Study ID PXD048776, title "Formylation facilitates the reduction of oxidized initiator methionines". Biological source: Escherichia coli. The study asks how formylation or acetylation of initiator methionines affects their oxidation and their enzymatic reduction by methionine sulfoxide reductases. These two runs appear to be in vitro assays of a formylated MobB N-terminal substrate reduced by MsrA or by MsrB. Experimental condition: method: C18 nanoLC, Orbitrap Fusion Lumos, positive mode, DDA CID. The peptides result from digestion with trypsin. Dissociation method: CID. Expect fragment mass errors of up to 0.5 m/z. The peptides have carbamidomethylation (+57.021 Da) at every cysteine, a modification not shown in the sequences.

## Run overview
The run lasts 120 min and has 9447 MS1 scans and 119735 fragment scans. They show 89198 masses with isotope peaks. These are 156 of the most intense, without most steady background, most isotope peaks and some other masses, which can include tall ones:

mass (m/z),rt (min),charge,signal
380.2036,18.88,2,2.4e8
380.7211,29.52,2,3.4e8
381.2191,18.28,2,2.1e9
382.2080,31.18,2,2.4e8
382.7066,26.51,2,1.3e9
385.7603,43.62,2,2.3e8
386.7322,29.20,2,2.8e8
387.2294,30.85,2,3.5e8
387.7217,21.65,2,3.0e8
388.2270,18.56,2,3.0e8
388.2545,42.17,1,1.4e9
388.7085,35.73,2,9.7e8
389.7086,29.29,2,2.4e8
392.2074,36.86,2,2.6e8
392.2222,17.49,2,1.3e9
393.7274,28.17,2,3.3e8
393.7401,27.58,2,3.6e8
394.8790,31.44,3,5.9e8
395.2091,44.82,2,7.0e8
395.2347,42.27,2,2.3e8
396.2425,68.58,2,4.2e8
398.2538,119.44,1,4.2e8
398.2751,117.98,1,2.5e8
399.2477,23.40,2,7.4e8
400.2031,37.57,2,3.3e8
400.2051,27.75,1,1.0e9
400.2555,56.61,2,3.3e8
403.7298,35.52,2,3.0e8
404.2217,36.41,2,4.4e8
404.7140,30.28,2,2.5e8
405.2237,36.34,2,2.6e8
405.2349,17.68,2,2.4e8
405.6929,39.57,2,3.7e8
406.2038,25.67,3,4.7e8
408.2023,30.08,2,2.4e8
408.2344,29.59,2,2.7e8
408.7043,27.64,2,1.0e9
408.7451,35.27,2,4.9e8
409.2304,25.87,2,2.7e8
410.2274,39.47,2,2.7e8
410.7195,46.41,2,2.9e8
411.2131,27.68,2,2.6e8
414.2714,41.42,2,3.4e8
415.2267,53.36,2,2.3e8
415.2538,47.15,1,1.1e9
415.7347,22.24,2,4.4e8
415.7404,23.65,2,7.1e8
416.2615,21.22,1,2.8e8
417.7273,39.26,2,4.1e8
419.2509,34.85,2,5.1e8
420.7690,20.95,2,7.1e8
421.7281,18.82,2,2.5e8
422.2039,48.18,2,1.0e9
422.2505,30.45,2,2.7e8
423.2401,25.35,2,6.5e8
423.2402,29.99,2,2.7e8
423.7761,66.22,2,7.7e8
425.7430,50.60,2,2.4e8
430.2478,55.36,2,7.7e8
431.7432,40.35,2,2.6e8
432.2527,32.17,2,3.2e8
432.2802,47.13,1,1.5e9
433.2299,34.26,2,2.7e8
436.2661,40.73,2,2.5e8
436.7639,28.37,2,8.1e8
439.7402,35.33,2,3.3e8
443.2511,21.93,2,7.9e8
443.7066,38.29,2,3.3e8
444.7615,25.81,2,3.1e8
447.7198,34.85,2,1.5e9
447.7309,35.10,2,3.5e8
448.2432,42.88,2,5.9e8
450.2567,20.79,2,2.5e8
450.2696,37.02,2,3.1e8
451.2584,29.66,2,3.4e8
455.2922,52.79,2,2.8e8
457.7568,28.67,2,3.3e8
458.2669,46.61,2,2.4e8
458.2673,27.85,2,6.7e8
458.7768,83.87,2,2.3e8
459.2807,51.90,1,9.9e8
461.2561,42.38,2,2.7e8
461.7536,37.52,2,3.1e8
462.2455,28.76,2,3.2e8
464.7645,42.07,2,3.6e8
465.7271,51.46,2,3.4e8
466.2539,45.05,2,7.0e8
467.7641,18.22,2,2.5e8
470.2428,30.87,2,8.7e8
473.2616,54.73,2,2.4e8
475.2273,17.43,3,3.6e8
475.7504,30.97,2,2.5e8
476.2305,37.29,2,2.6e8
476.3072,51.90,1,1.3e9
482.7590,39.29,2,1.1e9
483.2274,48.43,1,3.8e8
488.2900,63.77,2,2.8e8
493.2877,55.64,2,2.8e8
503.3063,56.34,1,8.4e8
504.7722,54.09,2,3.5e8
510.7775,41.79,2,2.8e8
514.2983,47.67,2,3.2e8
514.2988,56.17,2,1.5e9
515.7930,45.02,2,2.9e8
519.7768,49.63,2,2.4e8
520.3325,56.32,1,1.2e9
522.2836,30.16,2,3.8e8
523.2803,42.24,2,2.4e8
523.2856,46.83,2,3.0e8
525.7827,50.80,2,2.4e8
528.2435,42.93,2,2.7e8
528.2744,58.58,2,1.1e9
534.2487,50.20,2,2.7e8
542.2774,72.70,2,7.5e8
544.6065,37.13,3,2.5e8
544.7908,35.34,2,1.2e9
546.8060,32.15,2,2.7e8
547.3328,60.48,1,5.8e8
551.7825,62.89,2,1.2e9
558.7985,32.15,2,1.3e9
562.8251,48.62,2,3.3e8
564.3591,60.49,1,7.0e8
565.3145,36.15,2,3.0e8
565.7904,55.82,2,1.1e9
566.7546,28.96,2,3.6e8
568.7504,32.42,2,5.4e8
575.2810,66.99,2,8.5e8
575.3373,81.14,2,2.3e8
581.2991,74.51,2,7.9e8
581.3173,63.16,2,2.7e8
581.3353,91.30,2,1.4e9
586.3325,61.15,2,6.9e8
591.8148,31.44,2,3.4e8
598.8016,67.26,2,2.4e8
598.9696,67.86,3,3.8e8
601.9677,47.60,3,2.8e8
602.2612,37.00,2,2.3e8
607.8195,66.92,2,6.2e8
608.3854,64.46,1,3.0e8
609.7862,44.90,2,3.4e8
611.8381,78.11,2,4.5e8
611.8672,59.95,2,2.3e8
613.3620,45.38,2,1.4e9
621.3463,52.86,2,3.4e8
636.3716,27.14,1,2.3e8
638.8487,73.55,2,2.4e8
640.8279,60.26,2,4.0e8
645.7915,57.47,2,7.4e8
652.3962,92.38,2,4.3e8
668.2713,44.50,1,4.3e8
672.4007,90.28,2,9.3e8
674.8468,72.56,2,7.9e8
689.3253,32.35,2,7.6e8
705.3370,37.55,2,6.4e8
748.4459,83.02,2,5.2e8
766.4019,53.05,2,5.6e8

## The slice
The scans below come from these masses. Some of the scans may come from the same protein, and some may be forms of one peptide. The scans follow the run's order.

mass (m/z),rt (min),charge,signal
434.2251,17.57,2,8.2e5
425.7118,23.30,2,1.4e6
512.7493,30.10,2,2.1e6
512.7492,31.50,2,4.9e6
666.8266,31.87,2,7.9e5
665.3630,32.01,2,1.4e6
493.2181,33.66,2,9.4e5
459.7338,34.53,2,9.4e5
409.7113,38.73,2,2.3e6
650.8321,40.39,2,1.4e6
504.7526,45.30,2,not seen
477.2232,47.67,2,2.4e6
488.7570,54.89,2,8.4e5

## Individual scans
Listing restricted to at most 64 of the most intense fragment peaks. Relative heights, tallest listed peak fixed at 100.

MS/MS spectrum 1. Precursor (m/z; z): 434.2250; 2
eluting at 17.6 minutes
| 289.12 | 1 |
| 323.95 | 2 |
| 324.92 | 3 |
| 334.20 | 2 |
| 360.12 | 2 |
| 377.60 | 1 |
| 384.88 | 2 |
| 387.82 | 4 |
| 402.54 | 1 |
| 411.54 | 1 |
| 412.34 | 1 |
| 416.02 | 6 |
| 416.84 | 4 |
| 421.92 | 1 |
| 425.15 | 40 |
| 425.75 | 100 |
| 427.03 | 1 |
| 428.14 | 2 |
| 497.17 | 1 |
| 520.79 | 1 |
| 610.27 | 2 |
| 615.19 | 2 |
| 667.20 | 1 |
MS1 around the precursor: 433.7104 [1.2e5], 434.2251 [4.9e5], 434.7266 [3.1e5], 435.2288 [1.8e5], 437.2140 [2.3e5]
First choice: QELHAGGR - 98%
Peak annotations:
- parent-H2O++, 425.15

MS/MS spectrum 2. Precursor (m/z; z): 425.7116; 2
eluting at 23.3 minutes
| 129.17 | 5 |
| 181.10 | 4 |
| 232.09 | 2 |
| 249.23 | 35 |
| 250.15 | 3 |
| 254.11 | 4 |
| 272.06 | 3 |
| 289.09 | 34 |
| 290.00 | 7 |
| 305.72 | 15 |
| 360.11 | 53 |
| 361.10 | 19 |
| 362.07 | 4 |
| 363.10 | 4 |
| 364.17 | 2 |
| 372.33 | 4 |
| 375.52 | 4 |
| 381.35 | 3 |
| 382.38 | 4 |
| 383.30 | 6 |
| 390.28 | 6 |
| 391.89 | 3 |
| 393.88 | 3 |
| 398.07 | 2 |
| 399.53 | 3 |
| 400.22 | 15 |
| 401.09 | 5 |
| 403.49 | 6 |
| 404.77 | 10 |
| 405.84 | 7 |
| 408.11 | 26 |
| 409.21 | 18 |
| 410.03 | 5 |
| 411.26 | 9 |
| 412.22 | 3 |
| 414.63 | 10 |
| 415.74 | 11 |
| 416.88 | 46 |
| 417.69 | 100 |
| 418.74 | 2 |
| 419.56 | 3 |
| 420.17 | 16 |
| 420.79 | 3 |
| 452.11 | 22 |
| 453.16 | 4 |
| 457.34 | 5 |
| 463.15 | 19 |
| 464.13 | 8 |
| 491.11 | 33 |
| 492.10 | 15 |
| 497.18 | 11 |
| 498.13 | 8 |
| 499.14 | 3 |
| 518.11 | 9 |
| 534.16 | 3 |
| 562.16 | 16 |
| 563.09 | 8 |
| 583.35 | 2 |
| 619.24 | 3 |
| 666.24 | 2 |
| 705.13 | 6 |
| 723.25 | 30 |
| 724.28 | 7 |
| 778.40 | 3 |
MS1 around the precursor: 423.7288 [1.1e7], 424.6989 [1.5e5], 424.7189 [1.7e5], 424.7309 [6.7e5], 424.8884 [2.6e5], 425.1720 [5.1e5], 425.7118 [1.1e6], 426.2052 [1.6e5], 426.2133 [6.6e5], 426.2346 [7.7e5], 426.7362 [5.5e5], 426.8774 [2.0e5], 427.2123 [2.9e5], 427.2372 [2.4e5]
First choice: (pyro)-QELHAGGR - 95%
Peak annotations:
- y2+, 232.09
- y5++, 249.23
- y3-NH3+, 272.06
- y3+, 289.09
- y6++, 305.72
- y4+, 360.11
- y4+ M+1, 361.10
- parent-H2O++, 416.88
- parent-NH3++, 417.69
- a4+, 463.15
- b4+, 491.11
- y5+, 497.18
- a5+, 534.16
- b5+, 562.16
- b5+ M+1, 563.09
- b6+, 619.24

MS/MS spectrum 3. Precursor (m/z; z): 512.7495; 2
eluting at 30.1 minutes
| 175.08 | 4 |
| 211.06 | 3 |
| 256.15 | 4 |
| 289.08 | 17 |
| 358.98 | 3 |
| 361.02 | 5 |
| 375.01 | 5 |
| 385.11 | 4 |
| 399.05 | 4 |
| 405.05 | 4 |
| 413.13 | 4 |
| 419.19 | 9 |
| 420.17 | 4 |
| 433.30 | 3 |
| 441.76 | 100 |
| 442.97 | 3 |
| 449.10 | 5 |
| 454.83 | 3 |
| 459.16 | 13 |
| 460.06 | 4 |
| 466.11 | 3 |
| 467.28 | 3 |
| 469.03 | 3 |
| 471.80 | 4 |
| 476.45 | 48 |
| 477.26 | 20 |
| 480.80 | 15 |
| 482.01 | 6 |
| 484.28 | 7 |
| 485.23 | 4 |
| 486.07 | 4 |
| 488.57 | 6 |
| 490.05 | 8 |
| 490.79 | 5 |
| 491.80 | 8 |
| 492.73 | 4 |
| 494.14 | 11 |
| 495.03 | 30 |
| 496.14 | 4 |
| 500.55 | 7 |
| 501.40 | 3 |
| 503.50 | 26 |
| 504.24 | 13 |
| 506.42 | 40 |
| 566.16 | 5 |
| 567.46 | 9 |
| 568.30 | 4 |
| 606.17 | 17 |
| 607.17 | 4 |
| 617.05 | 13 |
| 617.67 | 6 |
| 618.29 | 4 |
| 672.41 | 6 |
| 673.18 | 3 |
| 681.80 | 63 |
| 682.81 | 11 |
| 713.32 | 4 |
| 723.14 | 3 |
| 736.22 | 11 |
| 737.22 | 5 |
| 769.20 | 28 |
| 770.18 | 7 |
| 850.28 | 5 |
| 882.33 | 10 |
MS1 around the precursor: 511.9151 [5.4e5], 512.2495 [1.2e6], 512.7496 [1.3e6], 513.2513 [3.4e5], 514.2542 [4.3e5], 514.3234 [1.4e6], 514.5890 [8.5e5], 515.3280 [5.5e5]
First choice: AALM(diox)M(ox)GINR - 90%
Peak annotations:
- y1+, 175.08
- b3+, 256.15
- y2+, 289.08
- b4+, 419.19
- y7++, 441.76
- y4+, 459.16
- y4+ M+1, 460.06
- parent-H2O++, 503.50
- b5+, 566.16
- y5+, 606.17
- y5+ M+1, 607.17
- b7+, 736.22
- b7+ M+1, 737.22
- y6+, 769.20
- y6+ M+1, 770.18
- b8+, 850.28
- y7+, 882.33

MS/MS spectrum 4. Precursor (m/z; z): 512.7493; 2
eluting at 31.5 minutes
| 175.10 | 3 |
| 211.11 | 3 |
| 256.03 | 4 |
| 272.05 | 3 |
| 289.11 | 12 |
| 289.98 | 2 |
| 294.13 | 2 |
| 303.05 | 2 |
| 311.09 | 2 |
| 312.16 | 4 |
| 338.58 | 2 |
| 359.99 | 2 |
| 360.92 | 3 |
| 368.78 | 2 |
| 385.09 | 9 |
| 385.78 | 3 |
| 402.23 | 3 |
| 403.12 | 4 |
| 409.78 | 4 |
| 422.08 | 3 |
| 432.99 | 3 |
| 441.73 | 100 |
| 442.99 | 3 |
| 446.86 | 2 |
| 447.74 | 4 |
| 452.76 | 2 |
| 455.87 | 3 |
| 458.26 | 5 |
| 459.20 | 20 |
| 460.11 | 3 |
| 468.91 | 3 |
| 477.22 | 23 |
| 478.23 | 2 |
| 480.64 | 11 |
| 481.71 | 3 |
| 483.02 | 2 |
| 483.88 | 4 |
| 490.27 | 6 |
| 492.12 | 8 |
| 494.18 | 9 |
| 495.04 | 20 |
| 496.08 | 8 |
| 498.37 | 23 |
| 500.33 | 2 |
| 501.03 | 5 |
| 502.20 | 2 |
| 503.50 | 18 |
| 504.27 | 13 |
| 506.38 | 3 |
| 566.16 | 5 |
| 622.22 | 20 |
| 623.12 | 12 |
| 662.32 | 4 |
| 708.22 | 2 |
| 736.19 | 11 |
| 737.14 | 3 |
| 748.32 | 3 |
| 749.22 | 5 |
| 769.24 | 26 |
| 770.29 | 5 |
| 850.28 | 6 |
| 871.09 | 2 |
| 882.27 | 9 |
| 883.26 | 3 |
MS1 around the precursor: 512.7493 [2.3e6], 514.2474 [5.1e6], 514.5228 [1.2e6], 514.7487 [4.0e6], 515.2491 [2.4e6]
Same precursor as scan 3. A modification may sit on another residue here, which would move the fragments between the two sites. Recurring here: that scan's b7+, b8+, y1+, y2+, y4+, y6+, y7+ and y7++.
First choice: AALM(ox)M(diox)GINR - 90%
Peak annotations:
- y1+, 175.10
- b3+, 256.03
- y2-NH3+, 272.05
- y2+, 289.11
- b4-H2O+ or y6++, 385.09
- y3+, 402.23
- b4+, 403.12
- y7++, 441.73
- y4+, 459.20
- y4+ M+1, 460.11
- y8++, 477.22
- parent-H2O++, 503.50
- b5+, 566.16
- y5+, 622.22
- a7+, 708.22
- b7+, 736.19
- b7+ M+1, 737.14
- y6+, 769.24
- y6+ M+1, 770.29
- b8+, 850.28
- y7+, 882.27
- y7+ M+1, 883.26

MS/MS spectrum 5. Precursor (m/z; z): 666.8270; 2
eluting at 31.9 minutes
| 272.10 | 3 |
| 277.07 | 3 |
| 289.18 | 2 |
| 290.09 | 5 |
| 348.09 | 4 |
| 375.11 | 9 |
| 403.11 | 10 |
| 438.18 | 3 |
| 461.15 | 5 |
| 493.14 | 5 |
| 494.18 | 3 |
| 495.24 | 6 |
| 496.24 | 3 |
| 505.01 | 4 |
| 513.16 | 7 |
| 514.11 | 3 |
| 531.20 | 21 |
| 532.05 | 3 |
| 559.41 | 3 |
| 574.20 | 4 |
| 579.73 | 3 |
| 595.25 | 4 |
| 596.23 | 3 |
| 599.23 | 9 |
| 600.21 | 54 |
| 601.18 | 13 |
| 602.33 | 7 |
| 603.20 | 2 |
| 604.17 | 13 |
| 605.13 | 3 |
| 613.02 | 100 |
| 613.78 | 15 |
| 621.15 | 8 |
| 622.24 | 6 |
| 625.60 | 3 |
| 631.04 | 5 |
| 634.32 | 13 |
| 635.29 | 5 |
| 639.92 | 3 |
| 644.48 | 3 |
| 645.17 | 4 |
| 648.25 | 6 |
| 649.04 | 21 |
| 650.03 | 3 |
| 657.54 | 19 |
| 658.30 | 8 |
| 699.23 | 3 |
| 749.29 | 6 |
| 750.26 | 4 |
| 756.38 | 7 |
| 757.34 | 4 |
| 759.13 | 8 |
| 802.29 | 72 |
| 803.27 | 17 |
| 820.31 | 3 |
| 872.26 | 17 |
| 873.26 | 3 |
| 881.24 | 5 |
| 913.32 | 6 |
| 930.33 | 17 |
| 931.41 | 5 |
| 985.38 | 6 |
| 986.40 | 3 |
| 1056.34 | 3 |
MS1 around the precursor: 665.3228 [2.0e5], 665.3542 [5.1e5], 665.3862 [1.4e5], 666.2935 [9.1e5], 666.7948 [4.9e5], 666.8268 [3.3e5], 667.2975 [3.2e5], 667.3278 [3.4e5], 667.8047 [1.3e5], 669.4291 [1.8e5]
First choice: SSDIQPAPVAGM(diox)K - 85% / another sequence or form - 15%
Peak annotations:
- b3-H2O+, 272.10
- b3+, 290.09
- a4+, 375.11
- b4+, 403.11
- y4+, 438.18
- b5-H2O+, 513.16
- b5+, 531.20
- b5+ M+1, 532.05
- a6+, 600.21
- y6+, 634.32
- y6+ M+1, 635.29
- parent-H2O++, 657.54
- b7+, 699.23
- y8+, 802.29
- y8+ M+1, 803.27
- y9-NH3+, 913.32
- y9+, 930.33
- y9+ M+1, 931.41

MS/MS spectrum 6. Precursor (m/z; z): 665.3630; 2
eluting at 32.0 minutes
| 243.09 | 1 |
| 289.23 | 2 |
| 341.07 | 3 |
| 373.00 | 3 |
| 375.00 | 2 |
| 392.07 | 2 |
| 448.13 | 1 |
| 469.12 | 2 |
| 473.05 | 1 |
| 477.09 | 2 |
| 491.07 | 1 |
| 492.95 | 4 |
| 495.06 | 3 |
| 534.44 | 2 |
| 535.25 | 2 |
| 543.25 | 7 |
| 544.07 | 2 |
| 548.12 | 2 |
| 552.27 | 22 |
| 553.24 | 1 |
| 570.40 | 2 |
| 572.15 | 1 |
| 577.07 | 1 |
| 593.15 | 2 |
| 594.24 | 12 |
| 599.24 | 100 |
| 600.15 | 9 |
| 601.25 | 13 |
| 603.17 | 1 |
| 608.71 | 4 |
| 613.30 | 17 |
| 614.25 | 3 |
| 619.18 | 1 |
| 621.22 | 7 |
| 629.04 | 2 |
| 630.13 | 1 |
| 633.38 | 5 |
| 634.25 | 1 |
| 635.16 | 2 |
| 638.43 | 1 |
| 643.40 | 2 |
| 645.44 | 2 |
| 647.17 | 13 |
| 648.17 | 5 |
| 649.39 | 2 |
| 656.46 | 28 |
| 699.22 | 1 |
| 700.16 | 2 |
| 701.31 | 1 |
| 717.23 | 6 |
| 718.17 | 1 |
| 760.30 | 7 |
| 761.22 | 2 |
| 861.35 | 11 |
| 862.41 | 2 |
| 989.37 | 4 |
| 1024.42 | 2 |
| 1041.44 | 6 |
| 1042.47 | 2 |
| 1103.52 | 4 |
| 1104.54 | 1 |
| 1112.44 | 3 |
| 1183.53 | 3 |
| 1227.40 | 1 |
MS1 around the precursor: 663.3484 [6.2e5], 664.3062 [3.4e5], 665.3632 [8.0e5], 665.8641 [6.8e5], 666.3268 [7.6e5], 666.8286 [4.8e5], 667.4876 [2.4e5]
First choice: ILNQTM(ox)PQVAAK - 99%
Peak annotations:
- y3+, 289.23
- b3+, 341.07
- b4+, 469.12
- y10-H2O++, 543.25
- b5-H2O+, 552.27
- b5+, 570.40
- y11++, 608.71
- y6+, 613.30
- y6+ M+1, 614.25
- parent-H2O++, 656.46
- b6-NH3+, 700.16
- b6+, 717.23
- b6+ M+1, 718.17
- y7+, 760.30
- y7+ M+1, 761.22
- y8+, 861.35
- y8+ M+1, 862.41
- y9+, 989.37
- b9-NH3+, 1024.42
- b9+, 1041.44
- b9+ M+1, 1042.47
- y10+, 1103.52
- y10+ M+1, 1104.54
- b10+, 1112.44
- b11+, 1183.53

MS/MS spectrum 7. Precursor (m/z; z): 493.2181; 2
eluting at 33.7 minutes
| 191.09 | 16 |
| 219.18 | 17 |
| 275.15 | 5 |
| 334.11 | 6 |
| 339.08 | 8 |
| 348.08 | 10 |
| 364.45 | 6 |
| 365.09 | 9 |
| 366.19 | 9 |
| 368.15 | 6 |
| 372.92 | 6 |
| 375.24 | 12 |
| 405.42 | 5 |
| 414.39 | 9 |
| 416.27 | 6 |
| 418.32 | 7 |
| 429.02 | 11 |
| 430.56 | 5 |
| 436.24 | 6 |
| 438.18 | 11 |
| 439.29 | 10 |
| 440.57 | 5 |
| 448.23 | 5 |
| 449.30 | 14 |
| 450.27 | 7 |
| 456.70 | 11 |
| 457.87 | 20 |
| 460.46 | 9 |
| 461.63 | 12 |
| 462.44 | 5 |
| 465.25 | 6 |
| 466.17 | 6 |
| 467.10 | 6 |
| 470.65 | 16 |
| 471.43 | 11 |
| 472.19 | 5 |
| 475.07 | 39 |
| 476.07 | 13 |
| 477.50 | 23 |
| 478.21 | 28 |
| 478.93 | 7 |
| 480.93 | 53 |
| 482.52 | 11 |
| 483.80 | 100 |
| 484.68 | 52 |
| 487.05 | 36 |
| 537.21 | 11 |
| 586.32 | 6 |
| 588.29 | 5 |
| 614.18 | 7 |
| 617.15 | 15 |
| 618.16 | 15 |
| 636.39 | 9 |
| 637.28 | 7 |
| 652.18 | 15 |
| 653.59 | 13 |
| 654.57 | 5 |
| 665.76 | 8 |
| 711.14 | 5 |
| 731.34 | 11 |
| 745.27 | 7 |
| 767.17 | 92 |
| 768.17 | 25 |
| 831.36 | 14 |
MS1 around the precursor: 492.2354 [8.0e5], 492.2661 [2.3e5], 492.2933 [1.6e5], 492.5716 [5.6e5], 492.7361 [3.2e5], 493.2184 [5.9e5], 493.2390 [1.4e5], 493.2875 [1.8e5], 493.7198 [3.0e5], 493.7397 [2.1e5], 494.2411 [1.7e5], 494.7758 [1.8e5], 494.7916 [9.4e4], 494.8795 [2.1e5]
First choice: AFDDVM(diox)AGK - 90%
Peak annotations:
- a2+, 191.09
- b2+, 219.18
- y3+, 275.15
- b3+, 334.11
- y4+, 438.18
- y8++, 457.87
- parent-H2O++, 483.80
- y5+, 537.21
- y6+, 652.18
- b6+, 711.14
- y7+, 767.17
- y7+ M+1, 768.17

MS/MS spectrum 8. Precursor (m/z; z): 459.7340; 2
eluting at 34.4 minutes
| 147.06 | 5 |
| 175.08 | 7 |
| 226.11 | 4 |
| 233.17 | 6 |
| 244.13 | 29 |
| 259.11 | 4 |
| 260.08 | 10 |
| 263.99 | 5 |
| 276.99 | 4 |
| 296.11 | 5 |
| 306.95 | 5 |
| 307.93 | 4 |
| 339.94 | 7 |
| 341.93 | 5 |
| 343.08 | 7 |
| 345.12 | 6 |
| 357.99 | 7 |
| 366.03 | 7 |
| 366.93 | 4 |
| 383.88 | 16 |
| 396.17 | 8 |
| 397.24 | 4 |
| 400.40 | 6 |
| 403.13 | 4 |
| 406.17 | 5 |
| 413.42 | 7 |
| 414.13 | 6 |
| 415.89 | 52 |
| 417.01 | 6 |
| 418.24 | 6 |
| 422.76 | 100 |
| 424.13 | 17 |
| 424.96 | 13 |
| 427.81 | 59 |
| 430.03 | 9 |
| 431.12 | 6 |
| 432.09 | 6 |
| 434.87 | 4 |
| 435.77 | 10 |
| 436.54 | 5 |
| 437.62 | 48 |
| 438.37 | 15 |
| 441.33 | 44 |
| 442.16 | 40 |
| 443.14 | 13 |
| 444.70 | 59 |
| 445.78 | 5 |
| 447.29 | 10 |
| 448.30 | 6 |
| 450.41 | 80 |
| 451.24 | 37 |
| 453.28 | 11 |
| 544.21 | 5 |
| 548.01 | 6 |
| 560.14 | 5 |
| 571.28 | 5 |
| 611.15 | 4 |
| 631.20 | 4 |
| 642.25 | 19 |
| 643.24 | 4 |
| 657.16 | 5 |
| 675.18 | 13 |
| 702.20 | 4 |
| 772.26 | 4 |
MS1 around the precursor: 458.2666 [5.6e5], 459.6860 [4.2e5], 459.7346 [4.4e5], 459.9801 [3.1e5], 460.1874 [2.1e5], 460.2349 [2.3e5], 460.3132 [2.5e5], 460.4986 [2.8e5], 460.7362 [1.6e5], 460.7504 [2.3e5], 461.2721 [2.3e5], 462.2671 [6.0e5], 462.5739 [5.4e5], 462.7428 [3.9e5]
First choice: M(ox)EADLVPK - 95%
Peak annotations:
- y1+, 147.06
- y2-H2O+, 226.11
- y2+, 244.13
- b2-H2O+, 259.11
- b2+, 276.99
- y3+, 343.08
- parent-H2O++, 450.41
- y5+, 571.28
- y6+, 642.25
- y6+ M+1, 643.24
- b6-H2O+, 657.16
- b6+, 675.18
- b7+, 772.26

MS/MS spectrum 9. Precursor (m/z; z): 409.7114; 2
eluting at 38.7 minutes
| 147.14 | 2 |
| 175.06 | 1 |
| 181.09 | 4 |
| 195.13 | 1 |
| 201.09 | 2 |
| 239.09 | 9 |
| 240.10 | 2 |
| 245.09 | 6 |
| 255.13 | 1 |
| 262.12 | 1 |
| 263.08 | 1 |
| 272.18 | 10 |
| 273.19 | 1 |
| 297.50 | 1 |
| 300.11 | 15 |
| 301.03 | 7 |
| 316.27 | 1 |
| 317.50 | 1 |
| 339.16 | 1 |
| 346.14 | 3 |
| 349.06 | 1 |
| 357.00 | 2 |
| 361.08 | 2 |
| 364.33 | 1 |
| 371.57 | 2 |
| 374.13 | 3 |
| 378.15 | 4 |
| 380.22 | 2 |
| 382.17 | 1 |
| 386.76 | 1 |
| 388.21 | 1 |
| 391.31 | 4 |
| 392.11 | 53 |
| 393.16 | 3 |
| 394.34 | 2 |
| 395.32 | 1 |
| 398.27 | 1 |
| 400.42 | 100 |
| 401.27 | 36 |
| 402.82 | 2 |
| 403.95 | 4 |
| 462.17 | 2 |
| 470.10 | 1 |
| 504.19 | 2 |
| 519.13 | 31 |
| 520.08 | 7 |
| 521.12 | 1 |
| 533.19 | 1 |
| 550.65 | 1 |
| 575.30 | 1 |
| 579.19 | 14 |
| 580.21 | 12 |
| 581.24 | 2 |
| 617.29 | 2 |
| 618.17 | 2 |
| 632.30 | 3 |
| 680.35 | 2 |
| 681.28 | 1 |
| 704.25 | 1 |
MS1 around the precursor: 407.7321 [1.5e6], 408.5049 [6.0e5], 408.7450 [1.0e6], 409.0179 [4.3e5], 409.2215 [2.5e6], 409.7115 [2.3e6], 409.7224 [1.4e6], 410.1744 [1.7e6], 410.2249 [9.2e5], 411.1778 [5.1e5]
First choice: WLGTADR - 85% / another sequence or form - 15%
Peak annotations:
- a2+, 272.18
- b2+, 300.11
- parent-H2O++, 400.42
- y5+, 519.13
- y5+ M+1, 520.08
- y6+, 632.30

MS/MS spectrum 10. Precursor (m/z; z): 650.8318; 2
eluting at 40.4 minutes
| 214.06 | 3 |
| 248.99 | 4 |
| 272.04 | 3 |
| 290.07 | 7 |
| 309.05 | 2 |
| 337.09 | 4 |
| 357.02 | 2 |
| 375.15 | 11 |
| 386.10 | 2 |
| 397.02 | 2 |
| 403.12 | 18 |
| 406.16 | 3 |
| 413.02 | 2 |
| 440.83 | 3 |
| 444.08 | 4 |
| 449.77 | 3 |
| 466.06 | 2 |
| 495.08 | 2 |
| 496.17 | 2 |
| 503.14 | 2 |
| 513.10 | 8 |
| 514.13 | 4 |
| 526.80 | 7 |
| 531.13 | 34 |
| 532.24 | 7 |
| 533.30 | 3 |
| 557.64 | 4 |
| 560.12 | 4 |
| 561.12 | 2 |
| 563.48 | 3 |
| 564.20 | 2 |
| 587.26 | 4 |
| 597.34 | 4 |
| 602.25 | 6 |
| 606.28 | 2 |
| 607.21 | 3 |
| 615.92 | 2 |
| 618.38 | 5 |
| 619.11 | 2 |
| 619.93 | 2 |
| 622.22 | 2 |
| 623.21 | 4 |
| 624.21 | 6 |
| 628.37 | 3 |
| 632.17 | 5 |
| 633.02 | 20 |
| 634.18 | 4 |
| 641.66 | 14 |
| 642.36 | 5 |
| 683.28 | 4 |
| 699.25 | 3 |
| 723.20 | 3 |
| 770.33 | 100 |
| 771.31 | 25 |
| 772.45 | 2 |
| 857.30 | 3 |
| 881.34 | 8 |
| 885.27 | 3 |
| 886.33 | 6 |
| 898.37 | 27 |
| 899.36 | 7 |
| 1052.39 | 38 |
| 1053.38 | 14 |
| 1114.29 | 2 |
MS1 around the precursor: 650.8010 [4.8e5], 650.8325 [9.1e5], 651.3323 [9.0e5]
Against scan 5, the neutral mass is about 31.99 Da lighter. The peaks in common include that scan's b3+, b4+, b5+ and b7+. Moved by the same mass: scan 5's y4+ to 406.16, y6+ to 602.25, y8+ to 770.33, y9+ to 898.37.
First choice: SSDIQPAPVAGMK - 99%
Peak annotations:
- b3-H2O+, 272.04
- b3+, 290.07
- y7++, 337.09
- a4+, 375.15
- b4+, 403.12
- y4+, 406.16
- y9++, 449.77
- a5+, 503.14
- b5-H2O+, 513.10
- b5+, 531.13
- b5+ M+1, 532.24
- y6+, 602.25
- y12++, 607.21
- parent-H2O++, 641.66
- b7+, 699.25
- y8+, 770.33
- y8+ M+1, 771.31
- y9-NH3+, 881.34
- y9+, 898.37
- y9+ M+1, 899.36

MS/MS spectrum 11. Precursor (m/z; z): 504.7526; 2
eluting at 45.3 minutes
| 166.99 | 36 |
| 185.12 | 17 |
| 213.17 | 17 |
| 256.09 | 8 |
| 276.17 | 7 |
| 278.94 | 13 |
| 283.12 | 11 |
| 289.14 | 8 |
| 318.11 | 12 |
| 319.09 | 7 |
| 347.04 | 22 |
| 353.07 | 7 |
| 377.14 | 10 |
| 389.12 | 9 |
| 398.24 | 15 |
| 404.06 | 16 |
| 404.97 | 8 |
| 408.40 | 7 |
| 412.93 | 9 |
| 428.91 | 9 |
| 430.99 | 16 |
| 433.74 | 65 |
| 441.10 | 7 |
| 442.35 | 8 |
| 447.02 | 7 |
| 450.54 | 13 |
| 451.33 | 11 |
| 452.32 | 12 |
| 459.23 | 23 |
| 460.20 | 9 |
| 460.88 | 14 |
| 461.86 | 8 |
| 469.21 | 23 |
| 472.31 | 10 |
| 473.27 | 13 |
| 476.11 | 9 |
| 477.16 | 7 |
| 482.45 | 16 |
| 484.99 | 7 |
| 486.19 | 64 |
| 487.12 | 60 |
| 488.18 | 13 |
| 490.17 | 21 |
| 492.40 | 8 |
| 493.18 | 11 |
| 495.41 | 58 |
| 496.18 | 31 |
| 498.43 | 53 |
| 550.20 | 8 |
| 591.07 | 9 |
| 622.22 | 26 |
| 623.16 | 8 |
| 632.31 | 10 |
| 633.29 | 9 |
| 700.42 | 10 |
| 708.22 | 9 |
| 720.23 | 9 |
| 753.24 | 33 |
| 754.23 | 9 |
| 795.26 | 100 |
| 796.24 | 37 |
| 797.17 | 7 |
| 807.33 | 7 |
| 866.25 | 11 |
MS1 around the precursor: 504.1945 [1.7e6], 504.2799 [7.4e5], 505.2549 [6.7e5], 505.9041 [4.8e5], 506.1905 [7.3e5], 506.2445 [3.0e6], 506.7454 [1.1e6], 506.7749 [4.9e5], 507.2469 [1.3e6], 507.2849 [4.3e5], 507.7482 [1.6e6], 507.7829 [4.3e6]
Compared with scan 4, this peptide measures about 15.99 Da lighter. Recurring here: that scan's b3+, y2+, y4+ and y5+. Moved by the same mass, divided by the ion's charge: scan 4's b5+ to 550.20, b7+ to 720.23, y6+ to 753.24, y7+ to 866.25, y7++ to 433.74.
First choice: AALMM(diox)GINR - 85% / another sequence or form - 15%
Peak annotations:
- b3+, 256.09
- y2+, 289.14
- y6++, 377.14
- y7++, 433.74
- y4-H2O+, 441.10
- y4+, 459.23
- y4+ M+1, 460.20
- y8++, 469.21
- parent-H2O++, 495.41
- b5+, 550.20
- y5+, 622.22
- y5+ M+1, 623.16
- b7+, 720.23
- y6+, 753.24
- y6+ M+1, 754.23
- y7+, 866.25

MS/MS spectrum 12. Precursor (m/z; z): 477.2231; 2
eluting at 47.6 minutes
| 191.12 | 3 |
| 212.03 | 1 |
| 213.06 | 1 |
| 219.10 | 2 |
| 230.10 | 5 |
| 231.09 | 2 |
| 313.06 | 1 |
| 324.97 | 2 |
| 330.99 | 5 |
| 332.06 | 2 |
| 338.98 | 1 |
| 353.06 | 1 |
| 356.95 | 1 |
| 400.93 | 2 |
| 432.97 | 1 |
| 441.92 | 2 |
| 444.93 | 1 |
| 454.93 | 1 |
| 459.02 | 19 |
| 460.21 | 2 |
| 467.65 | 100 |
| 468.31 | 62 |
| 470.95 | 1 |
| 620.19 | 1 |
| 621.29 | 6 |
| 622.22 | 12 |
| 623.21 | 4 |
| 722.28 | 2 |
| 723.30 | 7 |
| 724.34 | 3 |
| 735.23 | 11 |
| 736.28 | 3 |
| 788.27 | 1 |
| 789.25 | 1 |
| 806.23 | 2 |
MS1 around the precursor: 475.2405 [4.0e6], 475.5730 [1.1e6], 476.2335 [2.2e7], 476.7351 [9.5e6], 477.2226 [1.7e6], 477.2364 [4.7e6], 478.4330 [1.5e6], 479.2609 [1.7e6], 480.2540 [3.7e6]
First choice: AFDDVMAGK - 90%
Peak annotations:
- a2+, 191.12
- b2+, 219.10
- parent-H2O++, 468.31
- y7+, 735.23
- y7+ M+1, 736.28

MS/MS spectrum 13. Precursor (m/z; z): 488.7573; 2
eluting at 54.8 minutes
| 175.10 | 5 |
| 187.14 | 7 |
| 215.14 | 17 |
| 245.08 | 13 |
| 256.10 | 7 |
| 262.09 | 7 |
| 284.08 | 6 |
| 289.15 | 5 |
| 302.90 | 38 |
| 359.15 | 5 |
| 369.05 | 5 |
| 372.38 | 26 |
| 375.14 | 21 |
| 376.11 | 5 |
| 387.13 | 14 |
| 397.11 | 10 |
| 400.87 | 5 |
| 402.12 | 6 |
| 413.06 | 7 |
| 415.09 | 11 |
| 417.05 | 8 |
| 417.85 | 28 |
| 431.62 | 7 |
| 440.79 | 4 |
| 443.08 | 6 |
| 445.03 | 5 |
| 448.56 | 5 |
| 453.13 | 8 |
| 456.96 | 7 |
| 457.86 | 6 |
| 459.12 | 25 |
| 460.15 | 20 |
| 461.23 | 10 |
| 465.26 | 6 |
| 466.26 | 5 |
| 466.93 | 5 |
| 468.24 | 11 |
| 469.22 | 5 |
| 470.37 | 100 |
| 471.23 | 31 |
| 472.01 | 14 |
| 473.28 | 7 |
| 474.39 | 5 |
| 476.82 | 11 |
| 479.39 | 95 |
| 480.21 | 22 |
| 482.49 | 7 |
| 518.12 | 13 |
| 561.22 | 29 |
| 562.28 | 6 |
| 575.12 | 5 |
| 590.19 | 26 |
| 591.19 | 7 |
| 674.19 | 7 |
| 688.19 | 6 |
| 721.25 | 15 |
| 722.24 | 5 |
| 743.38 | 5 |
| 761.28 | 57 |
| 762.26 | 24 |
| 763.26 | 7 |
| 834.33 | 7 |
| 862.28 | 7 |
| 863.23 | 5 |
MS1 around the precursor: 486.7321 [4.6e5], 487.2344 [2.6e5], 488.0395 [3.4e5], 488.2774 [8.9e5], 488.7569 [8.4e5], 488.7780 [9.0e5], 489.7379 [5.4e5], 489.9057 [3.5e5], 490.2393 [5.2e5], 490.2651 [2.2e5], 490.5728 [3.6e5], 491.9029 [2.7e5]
Against scan 11, this peptide measures about 31.99 Da lighter. The peaks in common include scan 11's b3+, y2+ and y4+. Moved by the same mass: that scan's b5+ to 518.12, b7+ to 688.19, y5+ to 590.19, y6+ to 721.25, y7+ to 834.33.
First choice: AALMMGINR - 99%
Peak annotations:
- y1+, 175.10
- b3+, 256.10
- y2+, 289.15
- a4+, 359.15
- b4-H2O+, 369.05
- b4+, 387.13
- y3+, 402.12
- y7++, 417.85
- y8++, 453.13
- y4+, 459.12
- parent-H2O++, 479.39
- b5+, 518.12
- b6+, 575.12
- y5+, 590.19
- y5+ M+1, 591.19
- b7+, 688.19
- y6+, 721.25
- y6+ M+1, 722.24
- y7+, 834.33

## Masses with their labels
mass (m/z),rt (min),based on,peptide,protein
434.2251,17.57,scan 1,QELHAGGR,mug
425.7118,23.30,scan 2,(pyro)-QELHAGGR,mug
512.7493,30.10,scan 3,AALM(diox)M(ox)GINR,fis
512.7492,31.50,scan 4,AALM(ox)M(diox)GINR,fis
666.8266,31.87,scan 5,SSDIQPAPVAGM(diox)K,dsbC
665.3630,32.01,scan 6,ILNQTM(ox)PQVAAK,murG
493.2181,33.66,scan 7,AFDDVM(diox)AGK,dsbC
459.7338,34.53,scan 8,M(ox)EADLVPK,murG
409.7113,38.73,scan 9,WLGTADR,murG
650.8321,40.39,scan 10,SSDIQPAPVAGMK,dsbC
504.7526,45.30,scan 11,AALMM(diox)GINR,fis
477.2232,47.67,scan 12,AFDDVMAGK,dsbC
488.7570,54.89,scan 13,AALMMGINR,fis

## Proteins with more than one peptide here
- Scans 5, 7, 10 and 12: 2 peptides of Thiol:disulfide interchange protein DsbC (dsbC, P0AEG7). These scans cover residues 36-48 and 168-176 of its 236 residues.
- Scans 6, 8 and 9: 3 peptides of UDP-N-acetylglucosamine--N-acetylmuramyl-(pentapeptide) pyrophosphoryl-undecaprenol N-acetylglucosamine transferase (murG, Q8X9Y8). These scans cover residues 38-52 and 196-207 of its 355 residues.